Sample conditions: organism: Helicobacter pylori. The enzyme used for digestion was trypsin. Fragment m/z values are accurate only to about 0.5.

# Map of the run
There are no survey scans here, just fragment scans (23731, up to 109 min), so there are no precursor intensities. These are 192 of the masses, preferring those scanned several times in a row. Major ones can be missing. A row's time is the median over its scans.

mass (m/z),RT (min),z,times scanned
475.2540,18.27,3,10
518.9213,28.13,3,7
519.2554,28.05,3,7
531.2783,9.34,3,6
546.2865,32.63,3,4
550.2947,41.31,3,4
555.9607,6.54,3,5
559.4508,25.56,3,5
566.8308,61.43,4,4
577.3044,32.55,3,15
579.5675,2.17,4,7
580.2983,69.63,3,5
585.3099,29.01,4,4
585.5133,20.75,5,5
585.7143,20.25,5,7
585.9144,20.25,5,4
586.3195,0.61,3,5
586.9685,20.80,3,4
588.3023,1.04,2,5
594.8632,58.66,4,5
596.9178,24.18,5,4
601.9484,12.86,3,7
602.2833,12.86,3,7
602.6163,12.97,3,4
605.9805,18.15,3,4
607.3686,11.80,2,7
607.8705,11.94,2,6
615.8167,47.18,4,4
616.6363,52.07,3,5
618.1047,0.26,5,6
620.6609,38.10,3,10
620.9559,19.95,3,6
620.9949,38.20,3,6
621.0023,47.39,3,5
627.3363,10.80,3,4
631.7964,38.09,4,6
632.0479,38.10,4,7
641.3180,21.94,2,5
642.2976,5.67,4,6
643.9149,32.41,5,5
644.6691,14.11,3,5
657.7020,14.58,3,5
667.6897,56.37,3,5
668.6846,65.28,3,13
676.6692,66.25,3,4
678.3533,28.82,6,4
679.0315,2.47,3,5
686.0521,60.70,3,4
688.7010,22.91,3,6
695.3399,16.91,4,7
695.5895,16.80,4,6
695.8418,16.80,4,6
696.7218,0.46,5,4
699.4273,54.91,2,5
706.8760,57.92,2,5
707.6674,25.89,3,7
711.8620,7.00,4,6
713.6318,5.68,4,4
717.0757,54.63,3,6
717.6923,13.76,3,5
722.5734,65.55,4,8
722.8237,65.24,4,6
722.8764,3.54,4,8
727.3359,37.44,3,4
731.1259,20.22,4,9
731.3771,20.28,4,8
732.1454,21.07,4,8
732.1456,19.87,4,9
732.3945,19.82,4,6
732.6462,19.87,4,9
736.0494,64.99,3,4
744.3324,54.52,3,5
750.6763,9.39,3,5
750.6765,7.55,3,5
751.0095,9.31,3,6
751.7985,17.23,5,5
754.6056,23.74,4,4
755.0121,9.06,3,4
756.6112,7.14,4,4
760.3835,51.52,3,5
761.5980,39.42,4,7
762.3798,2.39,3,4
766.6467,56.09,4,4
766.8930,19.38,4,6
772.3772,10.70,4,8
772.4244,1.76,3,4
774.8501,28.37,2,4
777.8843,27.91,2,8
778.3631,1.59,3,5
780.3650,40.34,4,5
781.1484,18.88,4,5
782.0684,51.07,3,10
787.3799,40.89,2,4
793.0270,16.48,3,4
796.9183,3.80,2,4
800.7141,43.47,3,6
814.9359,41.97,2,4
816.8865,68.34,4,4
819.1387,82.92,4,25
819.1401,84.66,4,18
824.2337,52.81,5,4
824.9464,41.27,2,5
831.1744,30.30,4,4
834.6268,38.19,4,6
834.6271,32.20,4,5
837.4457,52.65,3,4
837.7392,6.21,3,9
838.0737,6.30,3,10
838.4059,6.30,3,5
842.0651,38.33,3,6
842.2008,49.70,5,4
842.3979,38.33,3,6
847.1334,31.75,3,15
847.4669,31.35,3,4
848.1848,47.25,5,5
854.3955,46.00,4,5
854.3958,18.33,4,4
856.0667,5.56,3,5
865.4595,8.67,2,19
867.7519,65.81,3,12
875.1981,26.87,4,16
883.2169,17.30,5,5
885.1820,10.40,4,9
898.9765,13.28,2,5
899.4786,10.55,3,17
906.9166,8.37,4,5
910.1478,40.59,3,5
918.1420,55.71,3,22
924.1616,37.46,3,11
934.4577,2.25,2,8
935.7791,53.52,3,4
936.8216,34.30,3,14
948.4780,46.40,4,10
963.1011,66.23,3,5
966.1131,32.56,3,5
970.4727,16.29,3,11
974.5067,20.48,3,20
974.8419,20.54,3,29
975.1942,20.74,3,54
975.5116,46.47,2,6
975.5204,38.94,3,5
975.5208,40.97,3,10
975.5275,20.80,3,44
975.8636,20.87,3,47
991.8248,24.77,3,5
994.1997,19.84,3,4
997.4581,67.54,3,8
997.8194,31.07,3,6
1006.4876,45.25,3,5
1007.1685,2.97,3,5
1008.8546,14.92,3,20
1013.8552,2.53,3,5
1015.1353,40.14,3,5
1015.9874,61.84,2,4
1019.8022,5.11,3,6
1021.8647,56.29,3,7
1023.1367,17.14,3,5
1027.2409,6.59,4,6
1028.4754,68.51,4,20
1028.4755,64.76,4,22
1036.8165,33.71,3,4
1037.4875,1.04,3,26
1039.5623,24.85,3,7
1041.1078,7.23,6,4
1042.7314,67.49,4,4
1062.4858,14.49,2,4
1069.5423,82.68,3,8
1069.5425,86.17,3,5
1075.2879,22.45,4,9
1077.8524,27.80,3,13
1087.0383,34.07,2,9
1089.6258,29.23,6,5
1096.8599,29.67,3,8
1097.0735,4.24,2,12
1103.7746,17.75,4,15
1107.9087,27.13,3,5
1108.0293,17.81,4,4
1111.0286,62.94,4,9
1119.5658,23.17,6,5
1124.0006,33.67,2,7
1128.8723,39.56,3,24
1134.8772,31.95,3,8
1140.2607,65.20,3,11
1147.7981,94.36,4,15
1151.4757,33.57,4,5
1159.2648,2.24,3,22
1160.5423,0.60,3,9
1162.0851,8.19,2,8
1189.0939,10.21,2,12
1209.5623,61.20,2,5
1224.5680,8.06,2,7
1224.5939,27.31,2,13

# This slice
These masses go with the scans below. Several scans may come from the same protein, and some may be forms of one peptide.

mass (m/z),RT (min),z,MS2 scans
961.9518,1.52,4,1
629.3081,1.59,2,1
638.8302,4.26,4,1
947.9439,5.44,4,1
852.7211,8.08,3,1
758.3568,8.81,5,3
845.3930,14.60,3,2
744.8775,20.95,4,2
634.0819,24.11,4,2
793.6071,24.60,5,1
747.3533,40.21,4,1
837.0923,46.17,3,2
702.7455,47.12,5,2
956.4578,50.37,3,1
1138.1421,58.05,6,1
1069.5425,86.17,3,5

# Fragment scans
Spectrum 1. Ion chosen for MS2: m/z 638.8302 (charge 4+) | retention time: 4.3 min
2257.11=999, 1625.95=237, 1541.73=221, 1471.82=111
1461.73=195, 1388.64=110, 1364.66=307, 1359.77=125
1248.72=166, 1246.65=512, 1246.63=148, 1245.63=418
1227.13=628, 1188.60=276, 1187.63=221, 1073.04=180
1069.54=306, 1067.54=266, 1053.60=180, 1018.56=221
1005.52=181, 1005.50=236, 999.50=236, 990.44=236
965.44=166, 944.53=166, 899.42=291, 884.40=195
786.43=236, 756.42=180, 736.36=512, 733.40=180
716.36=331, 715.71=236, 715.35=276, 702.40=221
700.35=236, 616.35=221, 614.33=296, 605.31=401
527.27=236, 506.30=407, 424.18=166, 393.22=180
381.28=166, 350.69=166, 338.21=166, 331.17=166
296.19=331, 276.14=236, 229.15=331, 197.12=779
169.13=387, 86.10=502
Sequence: VPVIYEENHLLPMGFIH[Carbamidomethyl]LAFR (70%)
Matched peaks: immonium L/I at 86.10, a2+ at 169.13, b2+ at 197.12, b3+ at 296.19, y5++ at 350.69, a4+ at 381.28, y3+ at 393.22, y4+ at 506.30, y5+ at 700.35, y17+++ at 715.71, y12++ at 736.36, y19+++ at 786.43, b8+ at 944.53, y8-H2O+ at 999.50, a9+ at 1053.60, y20++ at 1227.13, y10+ at 1245.63, y10+ isotope at 1246.63, y12+ at 1471.82, y18+ at 2257.11

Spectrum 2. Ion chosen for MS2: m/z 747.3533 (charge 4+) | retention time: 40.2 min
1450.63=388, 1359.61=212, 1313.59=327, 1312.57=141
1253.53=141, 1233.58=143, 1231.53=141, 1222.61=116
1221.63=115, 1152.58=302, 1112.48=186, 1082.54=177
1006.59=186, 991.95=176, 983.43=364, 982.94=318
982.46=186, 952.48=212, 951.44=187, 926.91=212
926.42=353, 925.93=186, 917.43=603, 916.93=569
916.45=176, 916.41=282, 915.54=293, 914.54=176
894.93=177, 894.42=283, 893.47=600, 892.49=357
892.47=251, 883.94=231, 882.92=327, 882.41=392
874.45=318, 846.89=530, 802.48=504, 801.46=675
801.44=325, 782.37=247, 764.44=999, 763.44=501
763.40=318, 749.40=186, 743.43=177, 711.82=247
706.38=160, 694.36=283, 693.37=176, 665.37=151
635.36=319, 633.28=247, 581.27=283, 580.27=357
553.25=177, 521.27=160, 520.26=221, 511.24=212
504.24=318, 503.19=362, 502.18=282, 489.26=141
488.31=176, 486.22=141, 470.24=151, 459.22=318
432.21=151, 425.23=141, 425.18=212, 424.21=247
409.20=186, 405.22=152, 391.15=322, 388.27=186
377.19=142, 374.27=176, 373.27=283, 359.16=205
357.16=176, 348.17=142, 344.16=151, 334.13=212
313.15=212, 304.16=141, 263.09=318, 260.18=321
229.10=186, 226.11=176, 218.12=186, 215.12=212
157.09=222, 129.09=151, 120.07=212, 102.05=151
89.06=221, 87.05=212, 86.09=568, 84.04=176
Sequence: GVSAHQ[Deamidated]ITTGEAC[Carbamidomethyl]HLEASMIEGAFDLLK (60%); GVSAHQITTGEAC[Carbamidomethyl]HLEASMIEGAFDLLK selected as M+1 (5%)
Matched peaks (first sequence): immonium L/I at 86.09, immonium F at 120.07, a2+ or y1-H2O+ at 129.09, b2+ at 157.09, b3-H2O+ at 226.11, y2+ at 260.18, y3+ at 373.27, a5+ at 424.21, y4-H2O+ at 470.24, y4+ at 488.31, y5+ at 635.36, b7+ at 694.36, y6+ at 706.38, y7+ at 763.44, b15++ at 782.37, b16++ at 846.89, b17++ at 882.41, y8+ at 892.49, y16++ at 917.43, b18++ at 925.93, b19-H2O++ at 982.46, b11+ at 1082.54, b21++ at 1112.48, b13+ at 1313.59, b14+ at 1450.63

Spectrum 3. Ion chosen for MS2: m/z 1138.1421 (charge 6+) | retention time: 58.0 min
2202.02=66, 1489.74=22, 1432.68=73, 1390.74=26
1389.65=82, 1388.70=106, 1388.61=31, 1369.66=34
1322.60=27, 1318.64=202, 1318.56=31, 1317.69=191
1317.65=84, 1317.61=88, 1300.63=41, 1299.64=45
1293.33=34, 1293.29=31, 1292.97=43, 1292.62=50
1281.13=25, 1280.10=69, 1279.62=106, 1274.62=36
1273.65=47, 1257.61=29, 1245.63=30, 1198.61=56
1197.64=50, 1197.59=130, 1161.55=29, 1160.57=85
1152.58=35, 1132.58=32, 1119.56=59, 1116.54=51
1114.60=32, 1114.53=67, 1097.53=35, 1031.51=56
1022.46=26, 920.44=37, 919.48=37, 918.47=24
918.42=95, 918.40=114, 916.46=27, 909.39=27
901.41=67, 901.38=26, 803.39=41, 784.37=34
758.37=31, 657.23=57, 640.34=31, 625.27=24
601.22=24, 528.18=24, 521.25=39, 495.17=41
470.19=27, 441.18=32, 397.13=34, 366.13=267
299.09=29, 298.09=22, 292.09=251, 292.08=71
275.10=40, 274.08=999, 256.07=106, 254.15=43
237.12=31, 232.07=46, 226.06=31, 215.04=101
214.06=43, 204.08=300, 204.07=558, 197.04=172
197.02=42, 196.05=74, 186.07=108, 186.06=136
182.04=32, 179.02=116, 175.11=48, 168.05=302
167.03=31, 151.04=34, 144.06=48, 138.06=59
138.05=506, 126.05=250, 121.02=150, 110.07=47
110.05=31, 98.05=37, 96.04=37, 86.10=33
Sequence: not identified

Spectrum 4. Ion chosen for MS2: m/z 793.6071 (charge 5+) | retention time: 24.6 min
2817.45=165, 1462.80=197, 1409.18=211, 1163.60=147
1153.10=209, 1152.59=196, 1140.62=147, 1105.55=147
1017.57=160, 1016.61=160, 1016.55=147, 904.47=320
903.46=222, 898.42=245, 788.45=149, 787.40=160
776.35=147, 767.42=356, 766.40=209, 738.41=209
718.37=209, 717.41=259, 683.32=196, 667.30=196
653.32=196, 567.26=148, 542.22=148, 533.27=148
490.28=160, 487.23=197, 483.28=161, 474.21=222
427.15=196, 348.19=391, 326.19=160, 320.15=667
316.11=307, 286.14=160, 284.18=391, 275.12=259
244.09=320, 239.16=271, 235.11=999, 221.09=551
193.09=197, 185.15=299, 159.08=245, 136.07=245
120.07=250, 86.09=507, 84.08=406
Sequence: VAIVGYVVPHIPTWEASTPEHFAGLEFLDAEEALKK (90%)
Matched peaks: immonium L/I at 86.09, immonium F at 120.07, immonium Y at 136.07, immonium W at 159.08, b5++ at 221.09, y2+ at 275.12, b3+ at 284.18, y6+ at 717.41, y14++ or b14++ at 767.42, y7+ at 788.45, b9+ at 898.42, y8+ at 903.46, y9+ at 1016.61, b10-H2O+ at 1017.57, y10+ at 1163.60, y25++ at 1409.18, y13+ at 1462.80

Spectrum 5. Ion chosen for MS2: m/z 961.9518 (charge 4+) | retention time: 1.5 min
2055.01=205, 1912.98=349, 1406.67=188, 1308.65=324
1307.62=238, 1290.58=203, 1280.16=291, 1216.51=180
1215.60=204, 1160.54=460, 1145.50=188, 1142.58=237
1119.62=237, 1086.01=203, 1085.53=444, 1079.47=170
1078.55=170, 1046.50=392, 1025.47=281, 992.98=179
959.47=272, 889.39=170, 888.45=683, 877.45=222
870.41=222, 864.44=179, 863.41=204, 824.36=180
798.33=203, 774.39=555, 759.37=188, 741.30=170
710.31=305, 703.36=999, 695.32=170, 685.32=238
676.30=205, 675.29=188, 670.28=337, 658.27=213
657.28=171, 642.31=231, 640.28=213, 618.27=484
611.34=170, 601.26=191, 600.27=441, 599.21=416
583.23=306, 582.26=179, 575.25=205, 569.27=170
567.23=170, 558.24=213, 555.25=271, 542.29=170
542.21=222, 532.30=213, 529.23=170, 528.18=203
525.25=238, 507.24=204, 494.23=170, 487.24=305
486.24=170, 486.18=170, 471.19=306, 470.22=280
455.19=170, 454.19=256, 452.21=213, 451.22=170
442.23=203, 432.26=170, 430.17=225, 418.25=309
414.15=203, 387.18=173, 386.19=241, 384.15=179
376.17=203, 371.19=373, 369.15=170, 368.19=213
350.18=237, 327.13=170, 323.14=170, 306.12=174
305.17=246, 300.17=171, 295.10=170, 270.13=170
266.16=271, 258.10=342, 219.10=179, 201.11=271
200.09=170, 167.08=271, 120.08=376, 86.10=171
Sequence: QASVTMGPSGNGGAAGAFLDAALAQH[Carbamidomethyl]VFNSANAGNDLSAK (35%)
Matched peaks: immonium L/I at 86.10, immonium F at 120.08, b2+ at 200.09, y2-NH3+ at 201.11, b3-NH3+ at 270.13, y3+ at 305.17, b4-H2O+ at 368.19, b4+ at 386.19, y4+ at 418.25, b5-NH3+ at 470.22, b5+ at 487.24, b6-H2O+ at 600.27, b6+ at 618.27, b7-H2O+ at 657.28, b7-NH3+ at 658.27, b7+ at 675.29, a10+ at 888.45, y19++ at 992.98, y32+++ at 1025.47, y21++ at 1086.01, y22++ at 1142.58, b14+ at 1215.60, b14+ isotope at 1216.51, y25++ at 1280.16, y13-H2O+ at 1290.58, y13+ at 1308.65

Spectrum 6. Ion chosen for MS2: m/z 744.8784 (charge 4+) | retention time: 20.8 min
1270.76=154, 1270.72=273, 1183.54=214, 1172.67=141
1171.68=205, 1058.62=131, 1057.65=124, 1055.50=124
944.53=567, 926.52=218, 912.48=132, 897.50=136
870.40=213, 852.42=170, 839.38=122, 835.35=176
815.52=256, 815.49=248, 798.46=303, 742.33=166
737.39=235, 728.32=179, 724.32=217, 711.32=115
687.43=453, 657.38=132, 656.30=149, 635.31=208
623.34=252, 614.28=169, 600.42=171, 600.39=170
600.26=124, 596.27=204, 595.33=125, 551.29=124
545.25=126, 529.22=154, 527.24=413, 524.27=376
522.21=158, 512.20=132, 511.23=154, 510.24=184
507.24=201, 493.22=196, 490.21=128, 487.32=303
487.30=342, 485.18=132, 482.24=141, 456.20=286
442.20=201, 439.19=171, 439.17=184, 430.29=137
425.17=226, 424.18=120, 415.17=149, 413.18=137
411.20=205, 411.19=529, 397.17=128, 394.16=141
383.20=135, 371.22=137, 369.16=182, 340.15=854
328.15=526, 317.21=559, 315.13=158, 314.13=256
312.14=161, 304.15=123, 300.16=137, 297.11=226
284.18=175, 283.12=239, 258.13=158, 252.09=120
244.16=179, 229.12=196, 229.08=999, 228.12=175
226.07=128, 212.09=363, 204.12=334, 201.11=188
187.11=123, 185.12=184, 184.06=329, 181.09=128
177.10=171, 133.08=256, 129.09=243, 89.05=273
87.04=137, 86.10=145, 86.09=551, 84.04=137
Sequence: NNAQPSQQNGQSHQALVNLEQSLGILGK selected as M+3 (75%); NNAQPSQQN[Deamidated]GQSHQALVNLEQSLGILGK selected as M+2 (15%)
Matched peaks (first sequence): immonium L/I at 86.09, y1-H2O+ at 129.09, y2-NH3+ at 187.11, a2+ at 201.11, y2+ at 204.12, b2-NH3+ at 212.09, b2+ at 229.08, y5++ at 244.16, b3-NH3+ at 283.12, b3+ at 300.16, y3+ at 317.21, b4-NH3+ at 411.19, y4+ at 430.29, y5+ at 487.30, b5-H2O+ at 507.24, y6+ at 600.42, y7+ at 687.43, y8-NH3+ at 798.46, y8+ at 815.52, b16++ at 852.42, y9-H2O+ at 926.52, y9+ at 944.53, y10+ at 1057.65, y11+ at 1171.68, y11+ isotope at 1172.67, y12+ at 1270.72

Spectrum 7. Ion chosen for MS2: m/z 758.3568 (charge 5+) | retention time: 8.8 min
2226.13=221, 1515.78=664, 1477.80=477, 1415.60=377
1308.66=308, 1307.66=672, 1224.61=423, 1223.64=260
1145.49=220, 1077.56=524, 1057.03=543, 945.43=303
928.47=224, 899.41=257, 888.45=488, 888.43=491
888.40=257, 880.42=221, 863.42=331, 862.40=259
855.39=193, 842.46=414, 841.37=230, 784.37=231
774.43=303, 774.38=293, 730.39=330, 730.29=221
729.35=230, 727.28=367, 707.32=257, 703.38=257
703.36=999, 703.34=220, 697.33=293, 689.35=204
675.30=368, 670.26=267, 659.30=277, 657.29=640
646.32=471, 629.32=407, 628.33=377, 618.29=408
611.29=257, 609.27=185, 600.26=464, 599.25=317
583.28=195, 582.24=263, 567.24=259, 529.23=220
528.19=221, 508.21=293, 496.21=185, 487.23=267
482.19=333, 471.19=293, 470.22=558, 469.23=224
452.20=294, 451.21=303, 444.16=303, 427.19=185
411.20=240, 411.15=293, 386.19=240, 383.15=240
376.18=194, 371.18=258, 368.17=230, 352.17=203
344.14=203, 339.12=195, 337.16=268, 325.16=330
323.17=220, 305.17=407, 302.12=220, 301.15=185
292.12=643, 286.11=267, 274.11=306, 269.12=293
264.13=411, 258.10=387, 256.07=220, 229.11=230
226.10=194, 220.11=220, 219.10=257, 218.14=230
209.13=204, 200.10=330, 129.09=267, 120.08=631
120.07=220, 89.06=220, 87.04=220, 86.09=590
Sequence: QASVTMGPSGNGGAAGAFLDAALAQHVFNSANAGNDLSAK (80%); AQSVTMGPSGNGGAAGAFLDAALAQHVFNSANAGNDLSAK (5%)
Matched peaks (first sequence): immonium L/I at 86.09, immonium F at 120.08, y1-H2O+ at 129.09, b2+ at 200.10, y2+ at 218.14, b3-H2O+ at 269.12, y3+ at 305.17, b4-H2O+ at 368.17, b4+ at 386.19, b5-H2O+ at 469.23, b5-NH3+ at 470.22, b5+ at 487.23, b6-H2O+ at 600.26, b6+ at 618.29, b7-H2O+ at 657.29, b7+ at 675.30, b9-H2O+ at 841.37, a10+ at 888.40, b10-NH3+ at 899.41, b25-H2O+ at 2226.13

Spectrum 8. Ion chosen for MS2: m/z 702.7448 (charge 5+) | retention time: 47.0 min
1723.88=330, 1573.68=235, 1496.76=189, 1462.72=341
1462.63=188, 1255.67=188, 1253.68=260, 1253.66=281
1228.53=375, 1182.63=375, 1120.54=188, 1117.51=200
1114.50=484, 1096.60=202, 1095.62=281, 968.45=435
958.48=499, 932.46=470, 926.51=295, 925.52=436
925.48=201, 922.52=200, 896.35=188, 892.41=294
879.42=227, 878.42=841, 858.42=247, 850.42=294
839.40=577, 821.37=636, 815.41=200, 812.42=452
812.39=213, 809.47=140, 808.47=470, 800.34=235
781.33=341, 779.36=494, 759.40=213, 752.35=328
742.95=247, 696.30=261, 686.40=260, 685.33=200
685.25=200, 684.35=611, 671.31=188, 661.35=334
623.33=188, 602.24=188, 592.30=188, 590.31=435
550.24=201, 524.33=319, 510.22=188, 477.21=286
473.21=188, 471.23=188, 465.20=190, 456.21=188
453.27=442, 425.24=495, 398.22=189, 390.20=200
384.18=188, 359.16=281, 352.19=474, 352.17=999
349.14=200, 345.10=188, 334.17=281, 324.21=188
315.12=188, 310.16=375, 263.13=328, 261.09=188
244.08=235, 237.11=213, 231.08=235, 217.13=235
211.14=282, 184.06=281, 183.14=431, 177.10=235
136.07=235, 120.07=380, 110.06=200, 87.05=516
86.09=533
Sequence: APH[Carbamidomethyl]FLESFQNYAPLLEVNEASGLLQC[Carbamidomethyl]VHLR (60%); [Carbamidomethyl]-APHFLESFQNYAPLLEVNEASGLLQC[Carbamidomethyl]VHLR (5%)
Matched peaks (first sequence): immonium L/I at 86.09, immonium H at 110.06, immonium F at 120.07, immonium Y at 136.07, b3-H2O+ at 345.10, y3+ at 425.24, b4+ at 510.22, y4+ at 524.33, b5+ at 623.33, y5+ at 684.35, y5+ isotope at 685.25, b11++ at 696.30, b6+ at 752.35, y6+ at 812.42, b7-H2O+ at 821.37, b7+ at 839.40, y7+ at 925.52, y7+ isotope at 926.51, b8-H2O+ at 968.45, y9+ at 1095.62, y9+ isotope at 1096.60, b9+ at 1114.50, b19-NH3++ or b19-H2O++ at 1120.54, y10+ at 1182.63, b10+ at 1228.53, y11+ at 1253.66, b12+ at 1462.72, y13+ at 1496.76

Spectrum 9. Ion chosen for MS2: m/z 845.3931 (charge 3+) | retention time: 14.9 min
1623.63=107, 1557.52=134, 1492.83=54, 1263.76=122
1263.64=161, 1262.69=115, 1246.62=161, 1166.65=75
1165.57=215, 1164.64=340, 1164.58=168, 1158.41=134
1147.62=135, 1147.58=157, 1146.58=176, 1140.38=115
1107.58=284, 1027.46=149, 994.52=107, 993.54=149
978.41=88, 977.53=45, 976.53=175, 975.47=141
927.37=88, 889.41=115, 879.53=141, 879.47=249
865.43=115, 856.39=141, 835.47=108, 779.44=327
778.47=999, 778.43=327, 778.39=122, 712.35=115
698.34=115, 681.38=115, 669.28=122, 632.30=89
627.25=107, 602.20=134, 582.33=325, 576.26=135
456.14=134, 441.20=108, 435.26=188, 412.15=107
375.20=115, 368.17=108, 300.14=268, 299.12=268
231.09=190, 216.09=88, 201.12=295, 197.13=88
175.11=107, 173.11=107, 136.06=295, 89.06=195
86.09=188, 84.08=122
Sequence: YYTEEGNWDLVGNNTPVFFIR (99%)
Matched peaks: immonium L/I at 86.09, immonium Y at 136.06, y1+ at 175.11, a2+ at 299.12, y3+ at 435.26, y4+ at 582.33, b10-H2O++ at 627.25, y11++ at 632.30, y5+ at 681.38, y6+ at 778.47, y6+ isotope at 779.44, y7+ at 879.47, b16++ at 927.37, y8-H2O+ at 975.47, y8-NH3+ at 976.53, y8-NH3+ isotope at 977.53, y8+ at 993.54, y8+ isotope at 994.52, y9+ at 1107.58, b9-H2O+ at 1140.38, y10-H2O+ at 1146.58, y10-H2O+ isotope at 1147.58, b9+ at 1158.41, y10+ at 1164.64, y10+ isotope at 1165.57, y11-NH3+ at 1246.62, y11+ at 1263.64

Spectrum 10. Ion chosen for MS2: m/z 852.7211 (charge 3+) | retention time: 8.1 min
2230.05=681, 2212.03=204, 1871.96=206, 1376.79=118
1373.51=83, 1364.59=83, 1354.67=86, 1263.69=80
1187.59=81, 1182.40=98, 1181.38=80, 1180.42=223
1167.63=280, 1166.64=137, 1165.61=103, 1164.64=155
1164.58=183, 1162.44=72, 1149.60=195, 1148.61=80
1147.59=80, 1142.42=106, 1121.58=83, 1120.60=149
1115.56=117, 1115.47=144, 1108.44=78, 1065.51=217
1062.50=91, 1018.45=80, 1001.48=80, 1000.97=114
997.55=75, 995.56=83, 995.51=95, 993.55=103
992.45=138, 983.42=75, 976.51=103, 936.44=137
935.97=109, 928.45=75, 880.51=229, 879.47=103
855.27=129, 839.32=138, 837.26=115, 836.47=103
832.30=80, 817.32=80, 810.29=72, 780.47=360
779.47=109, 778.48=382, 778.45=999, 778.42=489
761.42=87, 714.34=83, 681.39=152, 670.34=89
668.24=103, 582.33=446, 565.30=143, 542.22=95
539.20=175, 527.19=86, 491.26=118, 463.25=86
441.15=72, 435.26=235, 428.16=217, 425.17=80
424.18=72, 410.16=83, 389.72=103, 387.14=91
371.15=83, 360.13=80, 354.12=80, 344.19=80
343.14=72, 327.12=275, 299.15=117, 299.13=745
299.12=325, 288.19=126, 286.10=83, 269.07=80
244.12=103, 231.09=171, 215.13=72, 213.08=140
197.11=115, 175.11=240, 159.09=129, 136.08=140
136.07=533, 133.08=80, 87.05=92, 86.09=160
Compared with scan 9, the neutral mass is about 21.98 Da heavier. Recurring here: scan 9's y3+, y4+, y5+, y6+, y7+, y8+, y10+ and y11+. Moved by the same mass: scan 9's b9+ to 1180.42.
Sequence: YYTEEGNWDLVGNNTPVFFIR with a sodium ion in place of a proton (+21.982 Da); the site is not settled (90%)
Matched peaks: immonium L/I at 86.09, immonium Y at 136.07, immonium W at 159.09, y1+ at 175.11, y2+ at 288.19, a2+ at 299.13, b2+ at 327.12, y6++ at 389.72, b3-H2O+ at 410.16, b3+ at 428.16, y3+ at 435.26, b4-H2O+ at 539.20, y4-NH3+ at 565.30, y4+ at 582.33, y5+ at 681.39, y6-NH3+ at 761.42, y6+ at 778.45, b14++ or y14++ at 839.32, y7+ at 879.47, y8-NH3+ at 976.51, y8+ at 993.55, y17++ at 1000.97, y19++ at 1115.47, y10-NH3+ at 1147.59, b9-H2O+ at 1162.44, y10+ at 1164.58, b9+ at 1180.42, b9+ isotope at 1181.38, y11+ at 1263.69, y12+ at 1376.79, y19-H2O+ at 2212.03, y19+ at 2230.05

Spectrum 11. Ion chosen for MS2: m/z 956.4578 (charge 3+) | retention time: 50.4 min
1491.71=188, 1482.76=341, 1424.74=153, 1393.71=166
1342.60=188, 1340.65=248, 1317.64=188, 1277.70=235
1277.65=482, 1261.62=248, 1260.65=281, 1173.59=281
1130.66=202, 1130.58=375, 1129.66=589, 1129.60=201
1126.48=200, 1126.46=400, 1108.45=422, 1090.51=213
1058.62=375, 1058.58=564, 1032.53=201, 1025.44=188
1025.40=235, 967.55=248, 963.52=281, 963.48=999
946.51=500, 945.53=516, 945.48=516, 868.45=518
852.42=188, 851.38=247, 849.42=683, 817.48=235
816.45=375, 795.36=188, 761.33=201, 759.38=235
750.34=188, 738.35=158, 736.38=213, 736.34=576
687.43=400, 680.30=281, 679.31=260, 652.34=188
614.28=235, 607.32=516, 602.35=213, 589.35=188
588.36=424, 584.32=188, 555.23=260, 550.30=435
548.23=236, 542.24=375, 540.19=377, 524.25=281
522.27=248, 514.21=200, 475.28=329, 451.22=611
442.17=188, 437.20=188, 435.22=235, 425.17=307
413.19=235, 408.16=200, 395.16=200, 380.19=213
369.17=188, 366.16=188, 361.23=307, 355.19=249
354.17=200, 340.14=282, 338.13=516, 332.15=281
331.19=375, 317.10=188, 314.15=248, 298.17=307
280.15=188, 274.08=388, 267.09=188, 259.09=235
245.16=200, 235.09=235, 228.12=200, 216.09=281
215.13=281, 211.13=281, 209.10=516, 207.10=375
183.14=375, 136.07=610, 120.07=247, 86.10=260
Sequence: AHELVGEINPLNPSFFYANFYLSPK (98%)
Matched peaks: immonium L/I at 86.10, immonium F at 120.07, immonium Y at 136.07, b2+ at 209.10, y3-NH3+ at 314.15, y3+ at 331.19, b3+ at 338.13, b8++ at 425.17, b4+ at 451.22, b5+ at 550.30, y5+ or b6+ at 607.32, b7+ or b14++ at 736.34, b8+ at 849.42, y7-NH3+ at 851.38, y7+ at 868.45, b9-H2O+ at 945.48, b9+ at 963.48, a10+ at 1032.53, b11+ at 1173.59

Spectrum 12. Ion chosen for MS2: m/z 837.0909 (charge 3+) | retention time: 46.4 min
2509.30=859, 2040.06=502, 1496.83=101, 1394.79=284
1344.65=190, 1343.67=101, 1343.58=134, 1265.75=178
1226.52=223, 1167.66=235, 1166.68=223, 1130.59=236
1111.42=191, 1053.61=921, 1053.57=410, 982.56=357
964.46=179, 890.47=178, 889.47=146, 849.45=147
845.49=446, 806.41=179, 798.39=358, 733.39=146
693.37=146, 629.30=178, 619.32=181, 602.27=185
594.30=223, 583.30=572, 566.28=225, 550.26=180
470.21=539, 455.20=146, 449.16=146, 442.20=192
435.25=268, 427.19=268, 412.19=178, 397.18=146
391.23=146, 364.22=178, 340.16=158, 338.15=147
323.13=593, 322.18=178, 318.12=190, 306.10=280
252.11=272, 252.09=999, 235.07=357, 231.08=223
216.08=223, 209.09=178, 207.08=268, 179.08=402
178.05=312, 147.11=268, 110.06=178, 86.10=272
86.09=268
Sequence: [Carbamidomethyl]-GHAFLSQTDTEVIAHLLEETLK (70%); GH[Carbamidomethyl]AFLSQTDTEVIAHLLEETLK (5%)
Matched peaks (first sequence): immonium L/I at 86.10, immonium H at 110.06, y1+ at 147.11, b2+ at 252.09, b3-NH3+ at 306.10, b3+ at 323.13, a4+ at 442.20, b4+ at 470.21, b5-NH3+ at 566.28, b5+ at 583.30, y5-NH3+ at 602.27, y5+ at 619.32, b7+ at 798.39, y14++ at 806.41, y7+ at 845.49, b16++ at 889.47, y17++ or y8-H2O+ at 964.46, y8+ at 982.56, y9+ at 1053.61, y10+ at 1166.68, b11-H2O+ at 1226.52, y11+ at 1265.75, b12+ at 1343.58, y12+ at 1394.79, y18+ at 2040.06

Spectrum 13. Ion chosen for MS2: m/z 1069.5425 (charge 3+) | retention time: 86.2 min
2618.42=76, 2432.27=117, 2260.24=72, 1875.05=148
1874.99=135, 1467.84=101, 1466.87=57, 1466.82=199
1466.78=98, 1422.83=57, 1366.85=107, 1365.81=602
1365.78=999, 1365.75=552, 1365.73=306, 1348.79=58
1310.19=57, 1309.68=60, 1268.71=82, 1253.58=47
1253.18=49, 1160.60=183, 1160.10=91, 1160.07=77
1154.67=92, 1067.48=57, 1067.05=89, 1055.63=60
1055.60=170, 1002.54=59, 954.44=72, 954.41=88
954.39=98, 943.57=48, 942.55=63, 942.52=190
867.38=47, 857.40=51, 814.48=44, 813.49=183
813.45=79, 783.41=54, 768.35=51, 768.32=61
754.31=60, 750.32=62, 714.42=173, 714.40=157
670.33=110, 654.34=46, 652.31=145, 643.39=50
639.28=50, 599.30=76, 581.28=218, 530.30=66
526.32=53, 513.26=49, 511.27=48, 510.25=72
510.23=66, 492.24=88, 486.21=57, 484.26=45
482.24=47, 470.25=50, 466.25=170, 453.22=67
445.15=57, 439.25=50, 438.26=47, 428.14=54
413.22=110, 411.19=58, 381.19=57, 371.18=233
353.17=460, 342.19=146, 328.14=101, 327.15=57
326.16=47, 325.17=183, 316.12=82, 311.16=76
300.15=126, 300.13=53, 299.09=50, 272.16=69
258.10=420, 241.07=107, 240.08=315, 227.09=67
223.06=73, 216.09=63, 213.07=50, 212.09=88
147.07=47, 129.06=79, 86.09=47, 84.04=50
Sequence: no confident match

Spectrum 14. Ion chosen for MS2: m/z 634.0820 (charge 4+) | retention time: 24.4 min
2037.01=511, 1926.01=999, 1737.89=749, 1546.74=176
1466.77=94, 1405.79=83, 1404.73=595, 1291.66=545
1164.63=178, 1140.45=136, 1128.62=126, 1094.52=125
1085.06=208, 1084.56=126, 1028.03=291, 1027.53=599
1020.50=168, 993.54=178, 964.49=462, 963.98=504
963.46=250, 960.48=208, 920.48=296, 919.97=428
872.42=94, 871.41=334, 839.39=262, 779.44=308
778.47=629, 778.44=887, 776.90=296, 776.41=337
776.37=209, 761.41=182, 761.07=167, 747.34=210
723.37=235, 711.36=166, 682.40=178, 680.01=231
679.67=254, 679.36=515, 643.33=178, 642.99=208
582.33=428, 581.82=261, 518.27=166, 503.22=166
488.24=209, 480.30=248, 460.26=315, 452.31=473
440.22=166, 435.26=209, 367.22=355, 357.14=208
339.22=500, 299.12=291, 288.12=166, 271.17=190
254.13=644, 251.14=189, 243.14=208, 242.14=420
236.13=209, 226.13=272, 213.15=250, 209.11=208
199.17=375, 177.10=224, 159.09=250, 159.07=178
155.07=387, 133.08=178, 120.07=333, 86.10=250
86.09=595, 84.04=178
Sequence: not identified

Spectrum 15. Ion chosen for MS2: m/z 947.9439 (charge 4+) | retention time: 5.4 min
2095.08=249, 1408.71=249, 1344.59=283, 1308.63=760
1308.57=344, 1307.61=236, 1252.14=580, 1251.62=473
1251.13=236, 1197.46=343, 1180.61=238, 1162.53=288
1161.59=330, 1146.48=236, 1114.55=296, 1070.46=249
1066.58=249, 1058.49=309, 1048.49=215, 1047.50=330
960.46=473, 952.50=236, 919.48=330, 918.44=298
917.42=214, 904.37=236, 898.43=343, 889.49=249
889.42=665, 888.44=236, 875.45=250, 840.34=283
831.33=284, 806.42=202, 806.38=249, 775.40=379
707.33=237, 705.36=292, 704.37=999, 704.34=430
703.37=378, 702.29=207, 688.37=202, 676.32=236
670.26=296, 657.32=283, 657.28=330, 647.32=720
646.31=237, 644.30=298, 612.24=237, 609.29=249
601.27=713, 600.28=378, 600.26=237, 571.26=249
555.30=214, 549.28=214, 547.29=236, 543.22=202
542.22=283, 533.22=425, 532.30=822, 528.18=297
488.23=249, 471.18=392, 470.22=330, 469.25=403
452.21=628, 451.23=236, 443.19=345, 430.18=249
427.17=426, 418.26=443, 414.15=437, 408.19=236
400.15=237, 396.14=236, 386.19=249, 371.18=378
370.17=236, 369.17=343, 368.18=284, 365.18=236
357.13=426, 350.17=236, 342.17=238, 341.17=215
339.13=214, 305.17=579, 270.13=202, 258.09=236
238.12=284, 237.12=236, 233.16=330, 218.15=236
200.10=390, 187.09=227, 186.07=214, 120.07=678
Sequence: QASVTMGPSGNGGAAGAFLDAALAQHVFNSANAGNDLSAK selected as M+1 (45%); QASVTMGPSGN[Deamidated]GGAAGAFLDAALAQHVFNSANAGNDLSAK (15%); QASVTMGPSGNGGAAGAFLDAALAQ[Deamidated]HVFNSANAGNDLSAK (15%)
Matched peaks (first sequence): immonium F at 120.07, b2+ at 200.10, y2+ at 218.15, b3-NH3+ at 270.13, y3+ at 305.17, b4-H2O+ at 368.18, b4-NH3+ at 369.17, b4+ at 386.19, y4-H2O+ at 400.15, y4+ at 418.26, b9++ at 430.18, b5-H2O+ at 469.25, b6-H2O+ at 600.28, b6-NH3+ at 601.27, y6+ at 647.32, b7-H2O+ at 657.28, y7+ at 704.37, y7+ isotope at 705.36, y8+ at 775.40, a10+ at 888.44, y9+ at 889.42, b10-H2O+ at 898.43, y10+ at 960.46, y11+ at 1047.50, y11+ isotope at 1048.49, b24++ at 1058.49, b12-NH3+ at 1070.46, y22++ at 1114.55, y12+ at 1161.59, y12+ isotope at 1162.53, y25++ at 1251.62, y13+ at 1308.63

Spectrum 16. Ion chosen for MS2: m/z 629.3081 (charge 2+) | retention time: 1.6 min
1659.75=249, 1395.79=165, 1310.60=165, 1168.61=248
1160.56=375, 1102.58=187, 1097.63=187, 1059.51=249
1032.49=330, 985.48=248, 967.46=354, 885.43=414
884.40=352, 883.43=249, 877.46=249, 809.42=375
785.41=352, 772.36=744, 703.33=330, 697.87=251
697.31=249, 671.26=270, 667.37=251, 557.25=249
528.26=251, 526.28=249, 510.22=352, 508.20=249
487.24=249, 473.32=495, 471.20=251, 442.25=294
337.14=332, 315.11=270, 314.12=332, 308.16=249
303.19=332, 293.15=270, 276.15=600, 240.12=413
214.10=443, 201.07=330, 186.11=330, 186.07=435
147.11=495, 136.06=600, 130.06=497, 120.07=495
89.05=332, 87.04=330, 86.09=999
Sequence: no peptide assigned

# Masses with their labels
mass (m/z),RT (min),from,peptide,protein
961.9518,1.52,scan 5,QASVTMGPSGNGGAAGAFLDAALAQH[Carbamidomethyl]VFNSANAGNDLSAK (only a guess),"a variant or close relative of Outer membrane protein (A0A3N5CY94), if the peptide is right"
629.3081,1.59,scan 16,unassigned,-
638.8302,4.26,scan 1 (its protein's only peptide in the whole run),VPVIYEENHLLPMGFIH[Carbamidomethyl]LAFR (uncertain),"ymxG, if the peptide is right (rests on one peptide)"
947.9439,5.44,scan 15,QASVTMGPSGNGGAAGAFLDAALAQHVFNSANAGNDLSAK selected as M+1 (only a guess),"a variant or close relative of Outer membrane protein (A0A3N5CY94), if the peptide is right"
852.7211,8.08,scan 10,YYTEEGNWDLVGNNTPVFFIR + a sodium ion in place of a proton (+21.982 Da) (site open),katA
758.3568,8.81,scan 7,QASVTMGPSGNGGAAGAFLDAALAQHVFNSANAGNDLSAK (uncertain),"a variant or close relative of Outer membrane protein (A0A3N5CY94), if the peptide is right"
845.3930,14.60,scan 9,YYTEEGNWDLVGNNTPVFFIR,katA
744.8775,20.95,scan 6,NNAQPSQQNGQSHQALVNLEQSLGILGK selected as M+3 (uncertain),hopF
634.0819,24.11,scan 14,unassigned,-
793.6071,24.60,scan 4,VAIVGYVVPHIPTWEASTPEHFAGLEFLDAEEALKK,5'-nucleotidase C-terminal domain-containing protein (A0AAE7TRZ0)
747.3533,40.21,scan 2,GVSAHQ[Deamidated]ITTGEAC[Carbamidomethyl]HLEASMIEGAFDLLK (uncertain),"hypB, if the peptide is right"
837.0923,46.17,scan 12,[Carbamidomethyl]-GHAFLSQTDTEVIAHLLEETLK (uncertain),"glmS, if the peptide is right"
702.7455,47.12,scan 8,APH[Carbamidomethyl]FLESFQNYAPLLEVNEASGLLQC[Carbamidomethyl]VHLR (uncertain),"a variant or close relative of Uncharacterized protein (A0A1Q9JBX2), if the peptide is right"
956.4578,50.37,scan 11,AHELVGEINPLNPSFFYANFYLSPK,a variant or close relative of psd
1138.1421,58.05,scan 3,unassigned,-
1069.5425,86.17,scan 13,unassigned,-